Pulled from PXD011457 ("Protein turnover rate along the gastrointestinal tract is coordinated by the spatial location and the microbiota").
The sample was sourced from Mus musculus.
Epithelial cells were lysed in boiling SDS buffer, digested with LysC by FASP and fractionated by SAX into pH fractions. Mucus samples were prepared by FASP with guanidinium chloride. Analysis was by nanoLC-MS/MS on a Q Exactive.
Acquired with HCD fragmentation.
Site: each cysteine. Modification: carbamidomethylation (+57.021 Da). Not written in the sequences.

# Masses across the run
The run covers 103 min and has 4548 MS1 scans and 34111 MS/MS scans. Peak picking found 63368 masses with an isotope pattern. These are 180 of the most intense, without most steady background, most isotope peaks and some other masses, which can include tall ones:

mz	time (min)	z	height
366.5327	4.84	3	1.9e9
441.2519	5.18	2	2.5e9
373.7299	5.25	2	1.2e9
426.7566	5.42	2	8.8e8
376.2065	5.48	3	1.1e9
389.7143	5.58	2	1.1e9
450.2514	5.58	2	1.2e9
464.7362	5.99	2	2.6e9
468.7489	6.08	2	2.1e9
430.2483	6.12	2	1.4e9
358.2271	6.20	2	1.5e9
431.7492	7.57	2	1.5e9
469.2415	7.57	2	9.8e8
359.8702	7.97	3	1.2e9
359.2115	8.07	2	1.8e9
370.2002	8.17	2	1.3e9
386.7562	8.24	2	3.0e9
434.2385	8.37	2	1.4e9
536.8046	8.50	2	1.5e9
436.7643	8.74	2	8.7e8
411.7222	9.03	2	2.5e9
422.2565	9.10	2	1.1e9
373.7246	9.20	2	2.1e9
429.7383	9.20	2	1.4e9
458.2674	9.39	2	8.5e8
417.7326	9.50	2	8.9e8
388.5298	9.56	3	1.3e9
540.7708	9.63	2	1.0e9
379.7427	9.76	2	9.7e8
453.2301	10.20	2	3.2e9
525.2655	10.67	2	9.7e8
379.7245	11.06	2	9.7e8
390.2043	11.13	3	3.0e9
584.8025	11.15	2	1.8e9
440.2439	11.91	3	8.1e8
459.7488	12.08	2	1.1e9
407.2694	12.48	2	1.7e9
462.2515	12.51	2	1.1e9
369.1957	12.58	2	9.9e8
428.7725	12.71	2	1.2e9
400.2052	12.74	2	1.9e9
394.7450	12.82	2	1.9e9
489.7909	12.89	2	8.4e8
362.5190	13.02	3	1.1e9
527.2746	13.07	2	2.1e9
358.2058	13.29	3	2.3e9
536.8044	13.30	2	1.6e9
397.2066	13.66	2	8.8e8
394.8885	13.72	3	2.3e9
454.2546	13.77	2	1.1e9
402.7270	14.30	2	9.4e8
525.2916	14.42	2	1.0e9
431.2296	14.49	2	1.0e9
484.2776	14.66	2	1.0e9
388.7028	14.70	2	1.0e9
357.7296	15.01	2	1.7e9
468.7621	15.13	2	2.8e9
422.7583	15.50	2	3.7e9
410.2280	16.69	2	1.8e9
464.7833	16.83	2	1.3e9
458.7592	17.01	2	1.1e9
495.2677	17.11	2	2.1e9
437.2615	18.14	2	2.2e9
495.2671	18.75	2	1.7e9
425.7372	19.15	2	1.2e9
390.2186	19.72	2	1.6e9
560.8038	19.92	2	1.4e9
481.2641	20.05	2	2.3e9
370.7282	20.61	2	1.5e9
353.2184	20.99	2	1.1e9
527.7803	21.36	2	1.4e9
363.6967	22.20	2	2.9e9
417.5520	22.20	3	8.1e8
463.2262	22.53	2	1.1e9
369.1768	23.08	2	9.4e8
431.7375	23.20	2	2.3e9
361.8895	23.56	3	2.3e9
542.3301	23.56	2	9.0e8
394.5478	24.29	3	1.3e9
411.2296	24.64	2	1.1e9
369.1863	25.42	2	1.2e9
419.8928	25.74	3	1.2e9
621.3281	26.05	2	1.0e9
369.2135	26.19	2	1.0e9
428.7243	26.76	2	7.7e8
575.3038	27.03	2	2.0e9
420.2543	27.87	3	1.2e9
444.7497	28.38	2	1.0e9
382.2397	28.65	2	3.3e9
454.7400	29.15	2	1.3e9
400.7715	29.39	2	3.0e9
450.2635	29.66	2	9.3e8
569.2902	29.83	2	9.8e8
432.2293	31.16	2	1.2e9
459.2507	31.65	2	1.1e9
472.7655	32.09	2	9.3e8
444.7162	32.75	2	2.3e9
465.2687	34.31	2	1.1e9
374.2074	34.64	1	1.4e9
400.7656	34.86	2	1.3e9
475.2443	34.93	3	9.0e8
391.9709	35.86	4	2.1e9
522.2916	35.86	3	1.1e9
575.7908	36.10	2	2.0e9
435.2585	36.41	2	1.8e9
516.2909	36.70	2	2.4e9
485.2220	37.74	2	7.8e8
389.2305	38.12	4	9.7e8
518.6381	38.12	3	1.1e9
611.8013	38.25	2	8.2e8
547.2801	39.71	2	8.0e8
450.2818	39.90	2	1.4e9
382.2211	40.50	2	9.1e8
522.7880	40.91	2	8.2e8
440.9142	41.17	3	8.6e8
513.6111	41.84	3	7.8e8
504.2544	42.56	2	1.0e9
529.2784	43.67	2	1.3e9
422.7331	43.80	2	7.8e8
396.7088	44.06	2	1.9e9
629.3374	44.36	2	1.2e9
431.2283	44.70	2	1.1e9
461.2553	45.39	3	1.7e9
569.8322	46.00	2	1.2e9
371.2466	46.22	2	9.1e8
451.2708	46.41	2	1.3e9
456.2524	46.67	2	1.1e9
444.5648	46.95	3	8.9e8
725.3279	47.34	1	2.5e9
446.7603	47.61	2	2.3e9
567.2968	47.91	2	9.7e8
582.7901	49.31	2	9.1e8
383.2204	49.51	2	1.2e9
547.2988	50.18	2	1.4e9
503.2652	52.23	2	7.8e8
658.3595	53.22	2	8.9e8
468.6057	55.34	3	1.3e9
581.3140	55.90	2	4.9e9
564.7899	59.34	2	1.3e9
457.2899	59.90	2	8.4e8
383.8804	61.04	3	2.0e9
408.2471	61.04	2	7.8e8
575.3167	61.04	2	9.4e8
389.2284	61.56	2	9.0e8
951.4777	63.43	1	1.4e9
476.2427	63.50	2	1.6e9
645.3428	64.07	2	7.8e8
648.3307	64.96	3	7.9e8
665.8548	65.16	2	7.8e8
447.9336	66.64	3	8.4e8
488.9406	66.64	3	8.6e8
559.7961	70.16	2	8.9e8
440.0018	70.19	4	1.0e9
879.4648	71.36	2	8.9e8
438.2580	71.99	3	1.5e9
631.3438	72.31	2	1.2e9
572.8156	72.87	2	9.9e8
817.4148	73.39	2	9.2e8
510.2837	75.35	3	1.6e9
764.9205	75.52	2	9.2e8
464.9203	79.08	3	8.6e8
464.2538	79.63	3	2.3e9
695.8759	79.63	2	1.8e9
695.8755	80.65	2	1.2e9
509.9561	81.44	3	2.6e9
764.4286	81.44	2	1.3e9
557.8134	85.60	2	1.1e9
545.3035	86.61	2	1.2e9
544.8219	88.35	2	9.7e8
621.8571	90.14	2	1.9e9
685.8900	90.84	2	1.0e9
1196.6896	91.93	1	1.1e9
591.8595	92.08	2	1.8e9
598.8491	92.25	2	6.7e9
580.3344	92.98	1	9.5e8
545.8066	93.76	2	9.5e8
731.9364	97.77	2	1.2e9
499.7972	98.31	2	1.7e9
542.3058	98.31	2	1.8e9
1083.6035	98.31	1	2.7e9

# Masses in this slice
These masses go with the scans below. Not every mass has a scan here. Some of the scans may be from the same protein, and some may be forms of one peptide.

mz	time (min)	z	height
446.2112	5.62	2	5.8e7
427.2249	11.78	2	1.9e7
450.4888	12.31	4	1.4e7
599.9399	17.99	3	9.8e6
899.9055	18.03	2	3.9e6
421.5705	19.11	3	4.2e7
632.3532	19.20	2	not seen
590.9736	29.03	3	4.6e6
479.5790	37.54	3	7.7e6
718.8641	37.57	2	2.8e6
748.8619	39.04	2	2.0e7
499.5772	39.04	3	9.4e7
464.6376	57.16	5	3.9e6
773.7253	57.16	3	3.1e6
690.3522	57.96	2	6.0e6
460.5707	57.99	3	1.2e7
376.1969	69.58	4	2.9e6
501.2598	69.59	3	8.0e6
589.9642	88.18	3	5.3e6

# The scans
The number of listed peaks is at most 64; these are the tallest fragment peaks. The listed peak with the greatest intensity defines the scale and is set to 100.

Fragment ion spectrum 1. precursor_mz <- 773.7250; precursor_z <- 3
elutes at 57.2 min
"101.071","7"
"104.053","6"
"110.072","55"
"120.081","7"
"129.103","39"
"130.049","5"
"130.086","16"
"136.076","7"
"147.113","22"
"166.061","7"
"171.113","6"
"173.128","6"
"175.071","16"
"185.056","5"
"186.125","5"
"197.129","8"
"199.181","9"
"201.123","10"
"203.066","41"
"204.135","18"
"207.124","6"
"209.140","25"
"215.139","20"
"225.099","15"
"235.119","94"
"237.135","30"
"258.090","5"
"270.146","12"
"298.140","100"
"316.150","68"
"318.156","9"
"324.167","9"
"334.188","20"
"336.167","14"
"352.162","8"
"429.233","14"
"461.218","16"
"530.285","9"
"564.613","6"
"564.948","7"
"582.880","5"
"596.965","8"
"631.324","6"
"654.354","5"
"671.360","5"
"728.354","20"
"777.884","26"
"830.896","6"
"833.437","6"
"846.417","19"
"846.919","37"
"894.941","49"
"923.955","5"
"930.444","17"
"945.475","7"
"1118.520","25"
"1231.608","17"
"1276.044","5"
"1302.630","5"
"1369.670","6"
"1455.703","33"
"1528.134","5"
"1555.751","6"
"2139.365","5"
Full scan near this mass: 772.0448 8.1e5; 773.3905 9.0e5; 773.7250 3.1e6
Sequences that fit:
1) DSLITPHVSHLSTPRESPCGK as its M+1 isotope 0.99
Source protein: E3 SUMO-protein ligase RanBP2 (Ranbp2, Q9ERU9)
Explained peaks:
147.113,y_1
204.135,y_2
461.218,y_4
930.444,y_8
1118.520,y_10
1231.608,y_11
1455.703,y_13
728.354,y_13++
777.884,y_14++
846.417,y_15++
894.941,y_16++
945.475,y_17++
203.066,b_2
316.150,b_3
429.233,b_4
530.285,b_5
129.103,y_1-H2O
130.086,y_1-NH3
186.125,y_2-H2O
185.056,b_2-H2O
298.140,b_3-H2O
175.071,a_2
173.128,internal-SL-CO
197.129,internal-IT-H2O
201.123,internal-SL
207.124,internal-PH-CO
209.140,internal-HV-CO
215.139,internal-IT
225.099,internal-SH
235.119,internal-PH
237.135,internal-HV
258.090,internal-PC
318.156,internal-TPH-H2O
324.167,internal-HVS
334.188,internal-PHV
336.167,internal-TPH
671.360,internal-PHVSHL
110.072,H immonium
846.919,y_15++ isotope

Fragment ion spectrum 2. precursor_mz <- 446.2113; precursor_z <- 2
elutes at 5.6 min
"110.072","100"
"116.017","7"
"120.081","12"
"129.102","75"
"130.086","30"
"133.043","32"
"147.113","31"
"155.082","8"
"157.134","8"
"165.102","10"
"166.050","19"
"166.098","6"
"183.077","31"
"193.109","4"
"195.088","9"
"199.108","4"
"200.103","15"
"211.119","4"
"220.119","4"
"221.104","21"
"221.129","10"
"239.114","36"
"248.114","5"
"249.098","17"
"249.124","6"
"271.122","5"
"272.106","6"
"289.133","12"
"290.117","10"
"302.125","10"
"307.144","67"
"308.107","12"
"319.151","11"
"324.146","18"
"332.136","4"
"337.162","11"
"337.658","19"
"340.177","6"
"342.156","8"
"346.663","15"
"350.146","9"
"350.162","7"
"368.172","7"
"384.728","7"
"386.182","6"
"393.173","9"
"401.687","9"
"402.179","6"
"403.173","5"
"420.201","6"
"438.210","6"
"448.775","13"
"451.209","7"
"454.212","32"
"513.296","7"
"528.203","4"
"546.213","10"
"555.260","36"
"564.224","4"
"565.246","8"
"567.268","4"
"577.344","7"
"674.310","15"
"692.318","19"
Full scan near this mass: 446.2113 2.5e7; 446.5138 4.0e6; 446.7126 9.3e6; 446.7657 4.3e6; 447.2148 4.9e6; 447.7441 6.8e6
Sequences that fit:
1) AQHTFCK 0.99
Source protein: Centromere protein V (Cenpv, Q9CXS4)
Explained peaks:
147.113,y_1
307.144,y_2
454.212,y_3
555.260,y_4
692.318,y_5
346.663,y_5++
200.103,b_2
337.162,b_3
438.210,b_4
129.102,y_1-H2O
130.086,y_1-NH3
289.133,y_2-H2O
290.117,y_2-NH3
674.310,y_5-H2O
337.658,y_5-H2O++
401.687,y_6-H2O++
402.179,y_6-NH3++
183.077,b_2-NH3
319.151,b_3-H2O
420.201,b_4-H2O
567.268,b_5-H2O
211.119,internal-HT-CO
221.104,internal-HT-H2O
221.129,internal-TF-CO
239.114,internal-HT
249.124,internal-TF
308.107,internal-FC
368.172,internal-HTF-H2O
386.182,internal-HTF
546.213,internal-HTFC
110.072,H immonium
120.081,F immonium
133.043,C(cam) immonium

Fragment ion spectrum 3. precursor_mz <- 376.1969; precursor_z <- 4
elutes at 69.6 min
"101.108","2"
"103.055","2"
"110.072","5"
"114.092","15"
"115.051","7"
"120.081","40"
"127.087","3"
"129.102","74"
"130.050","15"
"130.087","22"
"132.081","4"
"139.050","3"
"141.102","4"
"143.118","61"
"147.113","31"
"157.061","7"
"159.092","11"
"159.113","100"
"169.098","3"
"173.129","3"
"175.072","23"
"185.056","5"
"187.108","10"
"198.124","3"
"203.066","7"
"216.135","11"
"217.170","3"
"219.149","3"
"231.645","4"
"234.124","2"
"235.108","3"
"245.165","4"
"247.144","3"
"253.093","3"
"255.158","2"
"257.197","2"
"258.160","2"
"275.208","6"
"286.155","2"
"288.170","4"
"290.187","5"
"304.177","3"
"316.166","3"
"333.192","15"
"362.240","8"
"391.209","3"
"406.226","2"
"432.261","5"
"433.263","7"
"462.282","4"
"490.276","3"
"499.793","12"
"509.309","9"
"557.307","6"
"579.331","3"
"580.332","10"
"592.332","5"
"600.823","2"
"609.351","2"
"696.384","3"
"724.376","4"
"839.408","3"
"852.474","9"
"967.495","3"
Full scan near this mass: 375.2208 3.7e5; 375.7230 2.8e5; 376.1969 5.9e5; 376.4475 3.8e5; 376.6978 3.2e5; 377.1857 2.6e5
Sequences that fit:
1) SVDSDFRSVFSKK 0.99
Source protein: E3 SUMO-protein ligase RanBP2 (Ranbp2, Q9ERU9)
Explained peaks:
147.113,y_1
275.208,y_2
362.240,y_3
509.309,y_4
255.158,y_4++
499.793,y_8++
557.307,y_9++
600.823,y_10++
187.108,b_2
129.102,y_1-H2O
130.087,y_1-NH3
257.197,y_2-H2O
169.098,b_2-H2O
159.113,a_2
391.209,internal-FRS
490.276,internal-FRSV
101.108,K immonium
120.081,F immonium

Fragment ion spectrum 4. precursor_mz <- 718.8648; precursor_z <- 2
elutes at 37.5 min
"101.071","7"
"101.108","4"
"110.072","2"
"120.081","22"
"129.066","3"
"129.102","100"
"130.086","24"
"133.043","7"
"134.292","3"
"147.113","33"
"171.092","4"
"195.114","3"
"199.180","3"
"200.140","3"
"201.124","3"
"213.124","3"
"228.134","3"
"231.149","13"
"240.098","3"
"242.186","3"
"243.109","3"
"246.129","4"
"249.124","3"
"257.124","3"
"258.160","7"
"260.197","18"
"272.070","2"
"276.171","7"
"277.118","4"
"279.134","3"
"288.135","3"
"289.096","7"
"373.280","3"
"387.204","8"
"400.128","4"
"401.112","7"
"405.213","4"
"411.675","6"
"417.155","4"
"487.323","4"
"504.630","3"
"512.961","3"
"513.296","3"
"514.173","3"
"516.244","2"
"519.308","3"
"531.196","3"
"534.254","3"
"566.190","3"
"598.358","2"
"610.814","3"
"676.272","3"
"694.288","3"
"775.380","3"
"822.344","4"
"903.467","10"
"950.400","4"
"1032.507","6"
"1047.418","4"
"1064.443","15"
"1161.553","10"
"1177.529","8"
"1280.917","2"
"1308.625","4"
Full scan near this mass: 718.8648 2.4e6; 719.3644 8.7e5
Sequences that fit:
1) KFEECQQNIIK 0.99
Source protein: E3 SUMO-protein ligase RanBP2 (Ranbp2, Q9ERU9)
Explained peaks:
147.113,y_1
260.197,y_2
373.280,y_3
487.323,y_4
903.467,y_7
1032.507,y_8
1161.553,y_9
1308.625,y_10
276.171,b_2
405.213,b_3
534.254,b_4
694.288,b_5
822.344,b_6
411.675,b_6++
950.400,b_7
1064.443,b_8
1177.529,b_9
129.102,y_1-H2O
130.086,y_1-NH3
242.186,y_2-H2O
598.358,y_5-NH3
258.160,b_2-H2O
387.204,b_3-H2O
516.244,b_4-H2O
676.272,b_5-H2O
1047.418,b_8-NH3
101.108,a_1
200.140,internal-NI-CO
228.134,internal-NI
243.109,internal-QN
249.124,internal-FE-CO
257.124,internal-QQ
277.118,internal-FE
289.096,internal-CQ
417.155,internal-CQQ
531.196,internal-CQQN
566.190,internal-FEEC
101.071,Q immonium
120.081,F immonium
133.043,C(cam) immonium

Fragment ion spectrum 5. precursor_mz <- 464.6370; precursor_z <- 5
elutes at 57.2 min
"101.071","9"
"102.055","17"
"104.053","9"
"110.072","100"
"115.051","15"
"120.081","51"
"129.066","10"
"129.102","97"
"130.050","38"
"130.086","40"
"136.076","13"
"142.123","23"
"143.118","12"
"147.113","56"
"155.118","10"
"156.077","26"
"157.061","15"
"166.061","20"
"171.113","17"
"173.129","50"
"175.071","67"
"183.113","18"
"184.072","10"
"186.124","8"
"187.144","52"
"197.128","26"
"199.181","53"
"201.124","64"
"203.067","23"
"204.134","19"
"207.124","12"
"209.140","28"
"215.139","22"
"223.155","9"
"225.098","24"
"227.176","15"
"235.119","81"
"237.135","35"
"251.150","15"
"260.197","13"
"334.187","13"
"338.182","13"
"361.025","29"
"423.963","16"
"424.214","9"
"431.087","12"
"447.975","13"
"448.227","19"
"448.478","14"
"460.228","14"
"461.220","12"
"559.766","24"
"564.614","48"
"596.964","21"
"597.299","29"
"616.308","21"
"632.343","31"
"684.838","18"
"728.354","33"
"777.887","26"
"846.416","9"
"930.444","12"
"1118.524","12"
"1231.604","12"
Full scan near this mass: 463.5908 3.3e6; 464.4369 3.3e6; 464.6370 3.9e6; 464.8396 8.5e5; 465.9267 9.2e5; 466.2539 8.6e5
Sequences that fit:
1) DSLITPHVSHLSTPRESPCGK as its M+1 isotope 0.99
Source protein: E3 SUMO-protein ligase RanBP2 (Ranbp2, Q9ERU9)
Explained peaks:
147.113,y_1
204.134,y_2
461.220,y_4
930.444,y_8
1118.524,y_10
559.766,y_10++
1231.604,y_11
616.308,y_11++
684.838,y_12++
728.354,y_13++
777.887,y_14++
846.416,y_15++
564.614,y_15+++
596.964,y_16+++
203.067,b_2
129.102,y_1-H2O
130.086,y_1-NH3
186.124,y_2-H2O
175.071,a_2
334.187,internal-PHV
338.182,internal-SHL
102.055,E immonium
110.072,H immonium
597.299,y_16+++ isotope

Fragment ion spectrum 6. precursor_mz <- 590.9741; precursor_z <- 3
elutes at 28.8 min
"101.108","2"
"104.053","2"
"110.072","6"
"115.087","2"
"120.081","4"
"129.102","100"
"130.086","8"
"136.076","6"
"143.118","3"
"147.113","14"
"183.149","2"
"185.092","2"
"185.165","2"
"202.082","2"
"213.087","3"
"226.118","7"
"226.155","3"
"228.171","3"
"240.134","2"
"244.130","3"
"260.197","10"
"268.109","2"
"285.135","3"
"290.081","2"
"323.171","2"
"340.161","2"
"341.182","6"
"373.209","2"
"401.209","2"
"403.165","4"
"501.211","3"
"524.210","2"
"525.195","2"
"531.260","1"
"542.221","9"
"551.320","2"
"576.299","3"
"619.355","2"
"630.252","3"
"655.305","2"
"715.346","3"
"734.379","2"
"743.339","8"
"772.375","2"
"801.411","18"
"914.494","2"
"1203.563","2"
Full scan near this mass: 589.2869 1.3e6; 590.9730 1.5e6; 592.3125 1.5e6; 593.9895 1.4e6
Sequences that fit:
1) VKPDKCELPQNSDIK 0.99
Source protein: E3 SUMO-protein ligase RanBP2 (Ranbp2, Q9ERU9)
Explained peaks:
147.113,y_1
260.197,y_2
576.299,y_5
801.411,y_7
401.209,y_7++
914.494,y_8
1203.563,y_10
772.375,y_13++
228.171,b_2
129.102,y_1-H2O
130.086,y_1-NH3
551.320,b_5-NH3
340.161,internal-PQN
341.182,internal-KPD
403.165,internal-CEL
501.211,internal-PDKC
531.260,internal-KCEL
542.221,internal-PQNSD
630.252,internal-PDKCE
655.305,internal-PQNSDI
743.339,internal-PDKCEL
101.108,K immonium

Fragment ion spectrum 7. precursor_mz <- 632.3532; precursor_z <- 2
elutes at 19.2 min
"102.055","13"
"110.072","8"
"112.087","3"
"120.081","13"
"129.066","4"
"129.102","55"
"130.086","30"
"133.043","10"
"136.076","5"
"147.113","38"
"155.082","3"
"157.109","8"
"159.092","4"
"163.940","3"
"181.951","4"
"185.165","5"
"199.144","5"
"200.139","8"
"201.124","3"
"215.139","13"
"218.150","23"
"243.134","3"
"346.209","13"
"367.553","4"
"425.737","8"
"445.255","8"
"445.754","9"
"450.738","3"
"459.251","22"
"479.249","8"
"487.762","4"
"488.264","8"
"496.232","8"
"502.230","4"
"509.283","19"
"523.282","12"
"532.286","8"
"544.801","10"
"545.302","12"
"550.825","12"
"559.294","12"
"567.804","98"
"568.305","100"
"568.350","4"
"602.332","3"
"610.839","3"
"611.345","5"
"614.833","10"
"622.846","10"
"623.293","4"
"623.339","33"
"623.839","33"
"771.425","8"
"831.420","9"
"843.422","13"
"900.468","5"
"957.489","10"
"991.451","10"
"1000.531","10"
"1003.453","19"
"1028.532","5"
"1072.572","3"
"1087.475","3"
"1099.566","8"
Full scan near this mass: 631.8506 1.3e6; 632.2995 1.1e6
Sequences that fit:
1) RQRLSFEGAAK as its M+1 isotope 0.90
Source protein: Centromere protein V (Cenpv, Q9CXS4)
Explained peaks:
147.113,y_1
218.150,y_2
346.209,y_4
459.251,b_7++
487.762,b_8++
523.282,b_9++
129.102,y_1-H2O
130.086,y_1-NH3
200.139,y_2-H2O
201.124,y_2-NH3
544.801,y_10-H2O++
771.425,b_6-NH3
900.468,b_7-NH3
450.738,b_7-NH3++
957.489,b_8-NH3
479.249,b_8-NH3++
1028.532,b_9-NH3
1099.566,b_10-NH3
622.846,precursor-H2O++
623.339,precursor-NH3++
102.055,E immonium
112.087,R-NH3 immonium
120.081,F immonium
488.264,b_8++ isotope
545.302,y_10-H2O++ isotope
623.839,precursor-NH3++ isotope

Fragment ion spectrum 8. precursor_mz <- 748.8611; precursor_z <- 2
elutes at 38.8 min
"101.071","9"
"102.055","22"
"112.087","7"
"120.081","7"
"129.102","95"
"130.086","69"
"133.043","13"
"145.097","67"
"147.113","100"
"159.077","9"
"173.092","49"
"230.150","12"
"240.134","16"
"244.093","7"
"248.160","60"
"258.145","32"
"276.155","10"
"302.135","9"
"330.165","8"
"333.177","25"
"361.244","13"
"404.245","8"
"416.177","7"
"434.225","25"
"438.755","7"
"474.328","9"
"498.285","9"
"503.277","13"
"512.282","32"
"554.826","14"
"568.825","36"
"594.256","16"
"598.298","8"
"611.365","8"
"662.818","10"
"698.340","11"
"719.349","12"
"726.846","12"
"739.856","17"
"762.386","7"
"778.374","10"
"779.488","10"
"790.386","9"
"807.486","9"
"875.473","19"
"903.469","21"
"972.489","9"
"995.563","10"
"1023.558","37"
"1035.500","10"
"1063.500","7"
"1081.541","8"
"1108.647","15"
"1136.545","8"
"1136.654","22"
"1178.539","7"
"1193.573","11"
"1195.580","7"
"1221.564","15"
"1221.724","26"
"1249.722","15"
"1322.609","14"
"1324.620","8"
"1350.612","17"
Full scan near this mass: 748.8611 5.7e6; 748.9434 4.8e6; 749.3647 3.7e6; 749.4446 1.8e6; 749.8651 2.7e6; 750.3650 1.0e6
Sequences that fit:
1) TAENFRALCTGEK 0.99
Source protein: E3 SUMO-protein ligase RanBP2 (Ranbp2, Q9ERU9) (or a close relative)
Explained peaks:
147.113,y_1
276.155,y_2
333.177,y_3
434.225,y_4
594.256,y_5
778.374,y_7
1081.541,y_9
1195.580,y_10
598.298,y_10++
1324.620,y_11
662.818,y_11++
698.340,y_12++
173.092,b_2
302.135,b_3
416.177,b_4
719.349,b_6
790.386,b_7
903.469,b_8
1063.500,b_9
1221.564,b_11
1350.612,b_12
129.102,y_1-H2O
130.086,y_1-NH3
258.145,y_2-H2O
145.097,a_2
762.386,a_7
875.473,a_8
1035.500,a_9
1193.573,a_11
1322.609,a_12
739.856,precursor-H2O++
159.077,internal-TG
244.093,internal-EN
102.055,E immonium
112.087,R-NH3 immonium
120.081,F immonium
133.043,C(cam) immonium

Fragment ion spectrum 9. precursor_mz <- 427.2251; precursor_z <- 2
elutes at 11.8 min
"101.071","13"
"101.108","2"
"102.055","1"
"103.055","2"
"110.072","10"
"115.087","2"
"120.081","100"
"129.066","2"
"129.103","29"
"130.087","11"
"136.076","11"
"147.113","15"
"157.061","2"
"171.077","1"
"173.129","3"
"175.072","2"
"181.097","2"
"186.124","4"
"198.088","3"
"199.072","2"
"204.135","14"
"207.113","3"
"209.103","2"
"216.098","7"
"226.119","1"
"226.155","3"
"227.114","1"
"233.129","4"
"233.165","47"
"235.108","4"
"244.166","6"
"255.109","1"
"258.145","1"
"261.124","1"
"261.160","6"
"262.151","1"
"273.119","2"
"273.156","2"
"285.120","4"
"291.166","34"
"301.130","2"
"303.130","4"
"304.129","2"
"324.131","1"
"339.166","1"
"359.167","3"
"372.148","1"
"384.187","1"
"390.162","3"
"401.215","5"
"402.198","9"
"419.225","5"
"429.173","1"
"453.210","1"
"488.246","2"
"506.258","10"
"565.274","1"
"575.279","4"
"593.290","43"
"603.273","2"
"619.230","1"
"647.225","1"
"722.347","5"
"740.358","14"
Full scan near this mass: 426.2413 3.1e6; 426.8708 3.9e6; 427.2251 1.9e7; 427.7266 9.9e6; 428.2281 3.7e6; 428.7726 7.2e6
Sequences that fit:
1) LFSSQSGK 0.99
Source protein: E3 SUMO-protein ligase RanBP2 (Ranbp2, Q9ERU9)
Explained peaks:
147.113,y_1
204.135,y_2
291.166,y_3
419.225,y_4
506.258,y_5
593.290,y_6
740.358,y_7
261.160,b_2
129.103,y_1-H2O
130.087,y_1-NH3
186.124,y_2-H2O
273.156,y_3-H2O
401.215,y_4-H2O
402.198,y_4-NH3
488.246,y_5-H2O
575.279,y_6-H2O
722.347,y_7-H2O
233.165,a_2
157.061,internal-SS-H2O
175.072,internal-SS
198.088,internal-SQ-H2O
207.113,internal-FS-CO
216.098,internal-SQ
235.108,internal-FS
255.109,internal-QSG-H2O
273.119,internal-QSG
285.120,internal-SSQ-H2O
303.130,internal-SSQ
390.162,internal-SSQS
101.071,Q immonium
101.108,K immonium
120.081,F immonium

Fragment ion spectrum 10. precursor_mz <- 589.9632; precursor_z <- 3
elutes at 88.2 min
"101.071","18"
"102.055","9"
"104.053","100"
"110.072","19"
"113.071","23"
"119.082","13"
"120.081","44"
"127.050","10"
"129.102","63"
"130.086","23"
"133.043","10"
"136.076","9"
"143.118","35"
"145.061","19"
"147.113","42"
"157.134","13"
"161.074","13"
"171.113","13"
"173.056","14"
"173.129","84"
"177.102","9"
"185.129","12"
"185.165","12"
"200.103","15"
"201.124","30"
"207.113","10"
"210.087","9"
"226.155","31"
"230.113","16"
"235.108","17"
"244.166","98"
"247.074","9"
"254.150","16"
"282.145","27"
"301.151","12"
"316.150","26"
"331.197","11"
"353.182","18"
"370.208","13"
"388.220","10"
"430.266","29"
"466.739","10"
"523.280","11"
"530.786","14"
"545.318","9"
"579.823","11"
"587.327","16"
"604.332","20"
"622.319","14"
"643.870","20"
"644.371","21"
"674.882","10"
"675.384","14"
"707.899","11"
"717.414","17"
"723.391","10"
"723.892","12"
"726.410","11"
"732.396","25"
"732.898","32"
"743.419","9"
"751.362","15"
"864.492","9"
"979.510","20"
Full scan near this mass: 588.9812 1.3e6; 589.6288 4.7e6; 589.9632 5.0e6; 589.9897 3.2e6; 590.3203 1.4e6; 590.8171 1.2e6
Sequences that fit:
1) DGMDTVRKIESFGSPK as its M+1 isotope 0.99
Source protein: E3 SUMO-protein ligase RanBP2 (Ranbp2, Q9ERU9)
Explained peaks:
147.113,y_1
244.166,y_2
331.197,y_3
388.220,y_4
622.319,y_6
751.362,y_7
674.882,y_12++
732.396,y_13++
173.056,b_2
129.102,y_1-H2O
130.086,y_1-NH3
226.155,y_2-H2O
370.208,y_4-H2O
723.391,y_13-H2O++
145.061,a_2
316.150,internal-DTV
102.055,E immonium
104.053,M immonium
120.081,F immonium
675.384,y_12++ isotope
723.892,y_13-H2O++ isotope
732.898,y_13++ isotope

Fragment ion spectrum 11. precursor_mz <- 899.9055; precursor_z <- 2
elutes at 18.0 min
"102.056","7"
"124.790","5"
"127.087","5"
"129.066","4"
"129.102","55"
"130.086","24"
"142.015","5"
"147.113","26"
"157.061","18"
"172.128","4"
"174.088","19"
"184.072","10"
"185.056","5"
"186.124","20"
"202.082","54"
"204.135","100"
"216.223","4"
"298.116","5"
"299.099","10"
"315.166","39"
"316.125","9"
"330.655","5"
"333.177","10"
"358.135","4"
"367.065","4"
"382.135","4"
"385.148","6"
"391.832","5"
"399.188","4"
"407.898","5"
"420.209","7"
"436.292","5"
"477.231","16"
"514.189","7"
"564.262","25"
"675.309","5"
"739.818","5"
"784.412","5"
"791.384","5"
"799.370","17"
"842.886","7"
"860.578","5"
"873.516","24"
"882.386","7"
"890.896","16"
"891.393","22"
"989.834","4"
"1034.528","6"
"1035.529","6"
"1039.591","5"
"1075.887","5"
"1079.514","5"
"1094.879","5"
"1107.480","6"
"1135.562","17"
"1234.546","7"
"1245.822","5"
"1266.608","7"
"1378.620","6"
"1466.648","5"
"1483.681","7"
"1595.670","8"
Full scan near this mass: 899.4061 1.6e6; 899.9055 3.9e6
Sequences that fit:
1) NSNSEMTSRVQSGSEGK as its M+1 isotope 0.99
Source protein: E3 SUMO-protein ligase RanBP2 (Ranbp2, Q9ERU9)
Explained peaks:
147.113,y_1
204.135,y_2
333.177,y_3
420.209,y_4
477.231,y_5
564.262,y_6
791.384,y_8
1034.528,y_10
1135.562,y_11
1266.608,y_12
202.082,b_2
316.125,b_3
1234.546,b_11
129.102,y_1-H2O
130.086,y_1-NH3
186.124,y_2-H2O
315.166,y_3-H2O
184.072,b_2-H2O
185.056,b_2-NH3
298.116,b_3-H2O
299.099,b_3-NH3
385.148,b_4-H2O
514.189,b_5-H2O
174.088,a_2
890.896,precursor-NH3++
102.056,E immonium
891.393,precursor-NH3++ isotope
1035.529,y_10 isotope

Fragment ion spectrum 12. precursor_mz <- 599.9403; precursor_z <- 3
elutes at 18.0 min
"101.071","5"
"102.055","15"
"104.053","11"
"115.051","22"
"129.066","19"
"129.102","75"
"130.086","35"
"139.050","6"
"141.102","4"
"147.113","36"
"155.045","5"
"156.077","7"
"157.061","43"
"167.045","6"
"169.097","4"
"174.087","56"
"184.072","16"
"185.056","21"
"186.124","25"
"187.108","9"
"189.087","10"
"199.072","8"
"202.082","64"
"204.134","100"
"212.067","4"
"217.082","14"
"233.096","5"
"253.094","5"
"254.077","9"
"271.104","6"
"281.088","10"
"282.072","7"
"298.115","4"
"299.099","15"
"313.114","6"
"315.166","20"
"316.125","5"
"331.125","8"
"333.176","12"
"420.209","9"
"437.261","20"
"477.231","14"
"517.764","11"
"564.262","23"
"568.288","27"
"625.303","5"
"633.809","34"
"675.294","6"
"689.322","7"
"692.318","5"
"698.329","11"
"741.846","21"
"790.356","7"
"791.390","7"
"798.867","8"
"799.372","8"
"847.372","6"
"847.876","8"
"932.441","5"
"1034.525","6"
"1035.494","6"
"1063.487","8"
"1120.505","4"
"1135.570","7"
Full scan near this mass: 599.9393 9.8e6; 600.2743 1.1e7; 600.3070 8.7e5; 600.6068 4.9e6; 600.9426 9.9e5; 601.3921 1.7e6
Sequences that fit:
1) NSNSEMTSRVQSGSEGK 0.99
Source protein: E3 SUMO-protein ligase RanBP2 (Ranbp2, Q9ERU9)
Explained peaks:
147.113,y_1
204.134,y_2
333.176,y_3
420.209,y_4
477.231,y_5
564.262,y_6
692.318,y_7
791.390,y_8
1034.525,y_10
517.764,y_10++
1135.570,y_11
568.288,y_11++
633.809,y_12++
698.329,y_13++
741.846,y_14++
798.867,y_15++
202.082,b_2
316.125,b_3
129.102,y_1-H2O
130.086,y_1-NH3
186.124,y_2-H2O
187.108,y_2-NH3
315.166,y_3-H2O
675.294,y_7-NH3
689.322,y_13-H2O++
790.356,y_15-NH3++
184.072,b_2-H2O
185.056,b_2-NH3
298.115,b_3-H2O
299.099,b_3-NH3
174.087,a_2
189.087,internal-TS
199.072,internal-SE-H2O
217.082,internal-SE
233.096,internal-MT
313.114,internal-NSE-H2O
331.125,internal-NSE
101.071,Q immonium
102.055,E immonium
104.053,M immonium
799.372,y_15++ isotope

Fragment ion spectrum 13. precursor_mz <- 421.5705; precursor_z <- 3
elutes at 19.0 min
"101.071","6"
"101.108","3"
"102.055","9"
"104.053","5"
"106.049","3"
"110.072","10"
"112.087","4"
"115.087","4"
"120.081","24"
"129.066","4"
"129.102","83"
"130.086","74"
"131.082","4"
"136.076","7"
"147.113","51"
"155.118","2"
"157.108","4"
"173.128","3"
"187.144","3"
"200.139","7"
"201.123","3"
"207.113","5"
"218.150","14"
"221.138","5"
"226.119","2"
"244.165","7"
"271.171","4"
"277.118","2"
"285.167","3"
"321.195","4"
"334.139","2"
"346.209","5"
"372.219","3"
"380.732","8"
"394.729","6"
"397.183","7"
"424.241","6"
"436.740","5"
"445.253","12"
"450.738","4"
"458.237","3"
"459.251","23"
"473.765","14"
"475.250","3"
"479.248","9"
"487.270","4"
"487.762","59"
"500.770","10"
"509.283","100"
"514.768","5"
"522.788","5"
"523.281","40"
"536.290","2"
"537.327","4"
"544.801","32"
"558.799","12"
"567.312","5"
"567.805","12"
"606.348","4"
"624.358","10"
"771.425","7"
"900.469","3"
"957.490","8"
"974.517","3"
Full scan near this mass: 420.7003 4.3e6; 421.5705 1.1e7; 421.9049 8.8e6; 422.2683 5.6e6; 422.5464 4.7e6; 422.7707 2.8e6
Sequences that fit:
1) RQRLSFEGAAK 0.99
Source protein: Centromere protein V (Cenpv, Q9CXS4)
Explained peaks:
147.113,y_1
218.150,y_2
346.209,y_4
475.250,y_5
285.167,b_2
221.138,b_3++
321.195,b_5++
394.729,b_6++
459.251,b_7++
974.517,b_8
487.762,b_8++
523.281,b_9++
558.799,b_10++
129.102,y_1-H2O
130.086,y_1-NH3
200.139,y_2-H2O
201.123,y_2-NH3
544.801,y_10-H2O++
424.241,b_3-NH3
537.327,b_4-NH3
624.358,b_5-NH3
771.425,b_6-NH3
900.469,b_7-NH3
450.738,b_7-NH3++
957.490,b_8-NH3
479.248,b_8-NH3++
514.768,b_9-NH3++
129.066,internal-GA
277.118,internal-FE
334.139,internal-FEG
101.071,Q immonium
101.108,K immonium
102.055,E immonium
112.087,R-NH3 immonium
120.081,F immonium

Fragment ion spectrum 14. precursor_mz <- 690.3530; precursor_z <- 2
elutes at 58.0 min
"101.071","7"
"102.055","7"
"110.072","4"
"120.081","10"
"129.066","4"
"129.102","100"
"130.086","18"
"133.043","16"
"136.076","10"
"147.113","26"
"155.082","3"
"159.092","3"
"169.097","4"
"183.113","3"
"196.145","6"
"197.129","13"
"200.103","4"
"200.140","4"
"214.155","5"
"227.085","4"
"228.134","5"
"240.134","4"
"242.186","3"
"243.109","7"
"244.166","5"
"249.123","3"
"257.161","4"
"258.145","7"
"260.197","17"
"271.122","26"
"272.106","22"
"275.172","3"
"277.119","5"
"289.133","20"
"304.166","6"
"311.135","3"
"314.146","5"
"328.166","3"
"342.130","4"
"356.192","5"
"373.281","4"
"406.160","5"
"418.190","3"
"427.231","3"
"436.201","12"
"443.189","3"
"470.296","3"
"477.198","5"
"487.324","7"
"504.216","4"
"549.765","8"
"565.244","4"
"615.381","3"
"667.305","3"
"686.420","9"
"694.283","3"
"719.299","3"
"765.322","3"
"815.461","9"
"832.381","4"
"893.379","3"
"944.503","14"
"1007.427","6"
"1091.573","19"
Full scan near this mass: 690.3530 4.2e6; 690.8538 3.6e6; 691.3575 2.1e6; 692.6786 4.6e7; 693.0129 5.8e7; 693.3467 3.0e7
Sequences that fit:
1) CKFEEAQNILK 0.99
Source protein: E3 SUMO-protein ligase RanBP2 (Ranbp2, Q9ERU9)
Explained peaks:
147.113,y_1
260.197,y_2
373.281,y_3
487.324,y_4
615.381,y_5
686.420,y_6
815.461,y_7
944.503,y_8
1091.573,y_9
289.133,b_2
436.201,b_3
565.244,b_4
694.283,b_5
765.322,b_6
893.379,b_7
1007.427,b_8
504.216,b_8++
129.102,y_1-H2O
130.086,y_1-NH3
242.186,y_2-H2O
470.296,y_4-NH3
271.122,b_2-H2O
272.106,b_2-NH3
418.190,b_3-H2O
133.043,a_1
200.103,internal-AQ
200.140,internal-NI-CO
228.134,internal-NI
243.109,internal-QN
249.123,internal-FE-CO
277.119,internal-FE
314.146,internal-AQN
356.192,internal-QNI
406.160,internal-FEE
427.231,internal-AQNI
443.189,internal-EAQN
477.198,internal-FEEA
101.071,Q immonium
102.055,E immonium
120.081,F immonium

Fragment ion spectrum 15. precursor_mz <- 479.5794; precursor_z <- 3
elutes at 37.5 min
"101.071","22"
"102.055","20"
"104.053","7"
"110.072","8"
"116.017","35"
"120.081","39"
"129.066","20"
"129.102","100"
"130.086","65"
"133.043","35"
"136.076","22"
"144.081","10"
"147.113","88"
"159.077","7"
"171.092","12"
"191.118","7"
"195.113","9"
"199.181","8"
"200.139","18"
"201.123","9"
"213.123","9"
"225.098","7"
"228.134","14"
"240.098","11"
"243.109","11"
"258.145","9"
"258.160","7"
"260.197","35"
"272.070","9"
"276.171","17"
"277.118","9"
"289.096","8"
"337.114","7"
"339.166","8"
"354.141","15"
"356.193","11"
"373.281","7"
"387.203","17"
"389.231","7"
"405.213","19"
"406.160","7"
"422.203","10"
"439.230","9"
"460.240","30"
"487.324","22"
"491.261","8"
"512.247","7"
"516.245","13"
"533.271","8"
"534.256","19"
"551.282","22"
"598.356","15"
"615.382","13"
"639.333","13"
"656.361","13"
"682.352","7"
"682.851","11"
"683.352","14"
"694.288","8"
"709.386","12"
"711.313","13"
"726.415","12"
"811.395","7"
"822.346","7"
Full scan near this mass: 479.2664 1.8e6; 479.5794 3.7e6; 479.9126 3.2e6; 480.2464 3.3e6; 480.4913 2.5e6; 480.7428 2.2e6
Same neutral mass as scan 4, at another charge and at about the same time. The peaks in common include scan 4's b_3, b_4, b_5, b_6, y_1, y_2, y_3 and y_4.
Sequences that fit:
1) KFEECQQNIIK 0.99
Source protein: E3 SUMO-protein ligase RanBP2 (Ranbp2, Q9ERU9)
Explained peaks:
147.113,y_1
260.197,y_2
373.281,y_3
487.324,y_4
615.382,y_5
276.171,b_2
405.213,b_3
534.256,b_4
694.288,b_5
822.346,b_6
129.102,y_1-H2O
130.086,y_1-NH3
598.356,y_5-NH3
726.415,y_6-NH3
258.160,b_2-H2O
387.203,b_3-H2O
516.245,b_4-H2O
356.193,internal-QNI
406.160,internal-FEE
101.071,Q immonium
102.055,E immonium
120.081,F immonium
133.043,C(cam) immonium

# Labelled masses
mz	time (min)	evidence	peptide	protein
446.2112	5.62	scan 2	AQHTFCK	Cenpv
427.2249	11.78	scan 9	LFSSQSGK	Ranbp2
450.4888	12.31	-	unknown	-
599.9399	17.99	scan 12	NSNSEMTSRVQSGSEGK	Ranbp2
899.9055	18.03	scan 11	NSNSEMTSRVQSGSEGK as its M+1 isotope	Ranbp2
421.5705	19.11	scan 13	RQRLSFEGAAK	Cenpv
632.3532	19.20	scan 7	RQRLSFEGAAK as its M+1 isotope	Cenpv
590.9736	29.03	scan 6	VKPDKCELPQNSDIK	Ranbp2
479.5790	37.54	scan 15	KFEECQQNIIK	Ranbp2
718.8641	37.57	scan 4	KFEECQQNIIK	Ranbp2
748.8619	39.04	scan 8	TAENFRALCTGEK	Ranbp2 (or a close relative)
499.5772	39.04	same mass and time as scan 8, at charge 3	TAENFRALCTGEK	Ranbp2 (or a close relative)
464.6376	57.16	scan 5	DSLITPHVSHLSTPRESPCGK as its M+1 isotope	Ranbp2
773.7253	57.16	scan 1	DSLITPHVSHLSTPRESPCGK as its M+1 isotope	Ranbp2
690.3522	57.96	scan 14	CKFEEAQNILK	Ranbp2
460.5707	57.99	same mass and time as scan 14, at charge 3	CKFEEAQNILK	Ranbp2
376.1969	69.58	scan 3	SVDSDFRSVFSKK	Ranbp2
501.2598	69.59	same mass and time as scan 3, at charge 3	SVDSDFRSVFSKK	Ranbp2
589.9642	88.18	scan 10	DGMDTVRKIESFGSPK as its M+1 isotope	Ranbp2

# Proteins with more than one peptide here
- Scans 1, 3, 4, 5, 6, 8, 9, 10, 11, 12, 14 and 15: 9 peptides of E3 SUMO-protein ligase RanBP2 (Ranbp2, Q9ERU9). These scans cover residues 1290-1300, 1457-1469, 1815-1822, 2283-2303, 2393-2424, 2865-2875, 2921-2933 and 3023-3038 of its 3053 residues. 1 of the peptides could also come from a close relative.
- Scans 2, 7 and 13: 2 peptides of Centromere protein V (Cenpv, Q9CXS4). These scans cover residues 101-111 and 188-194 of its 252 residues.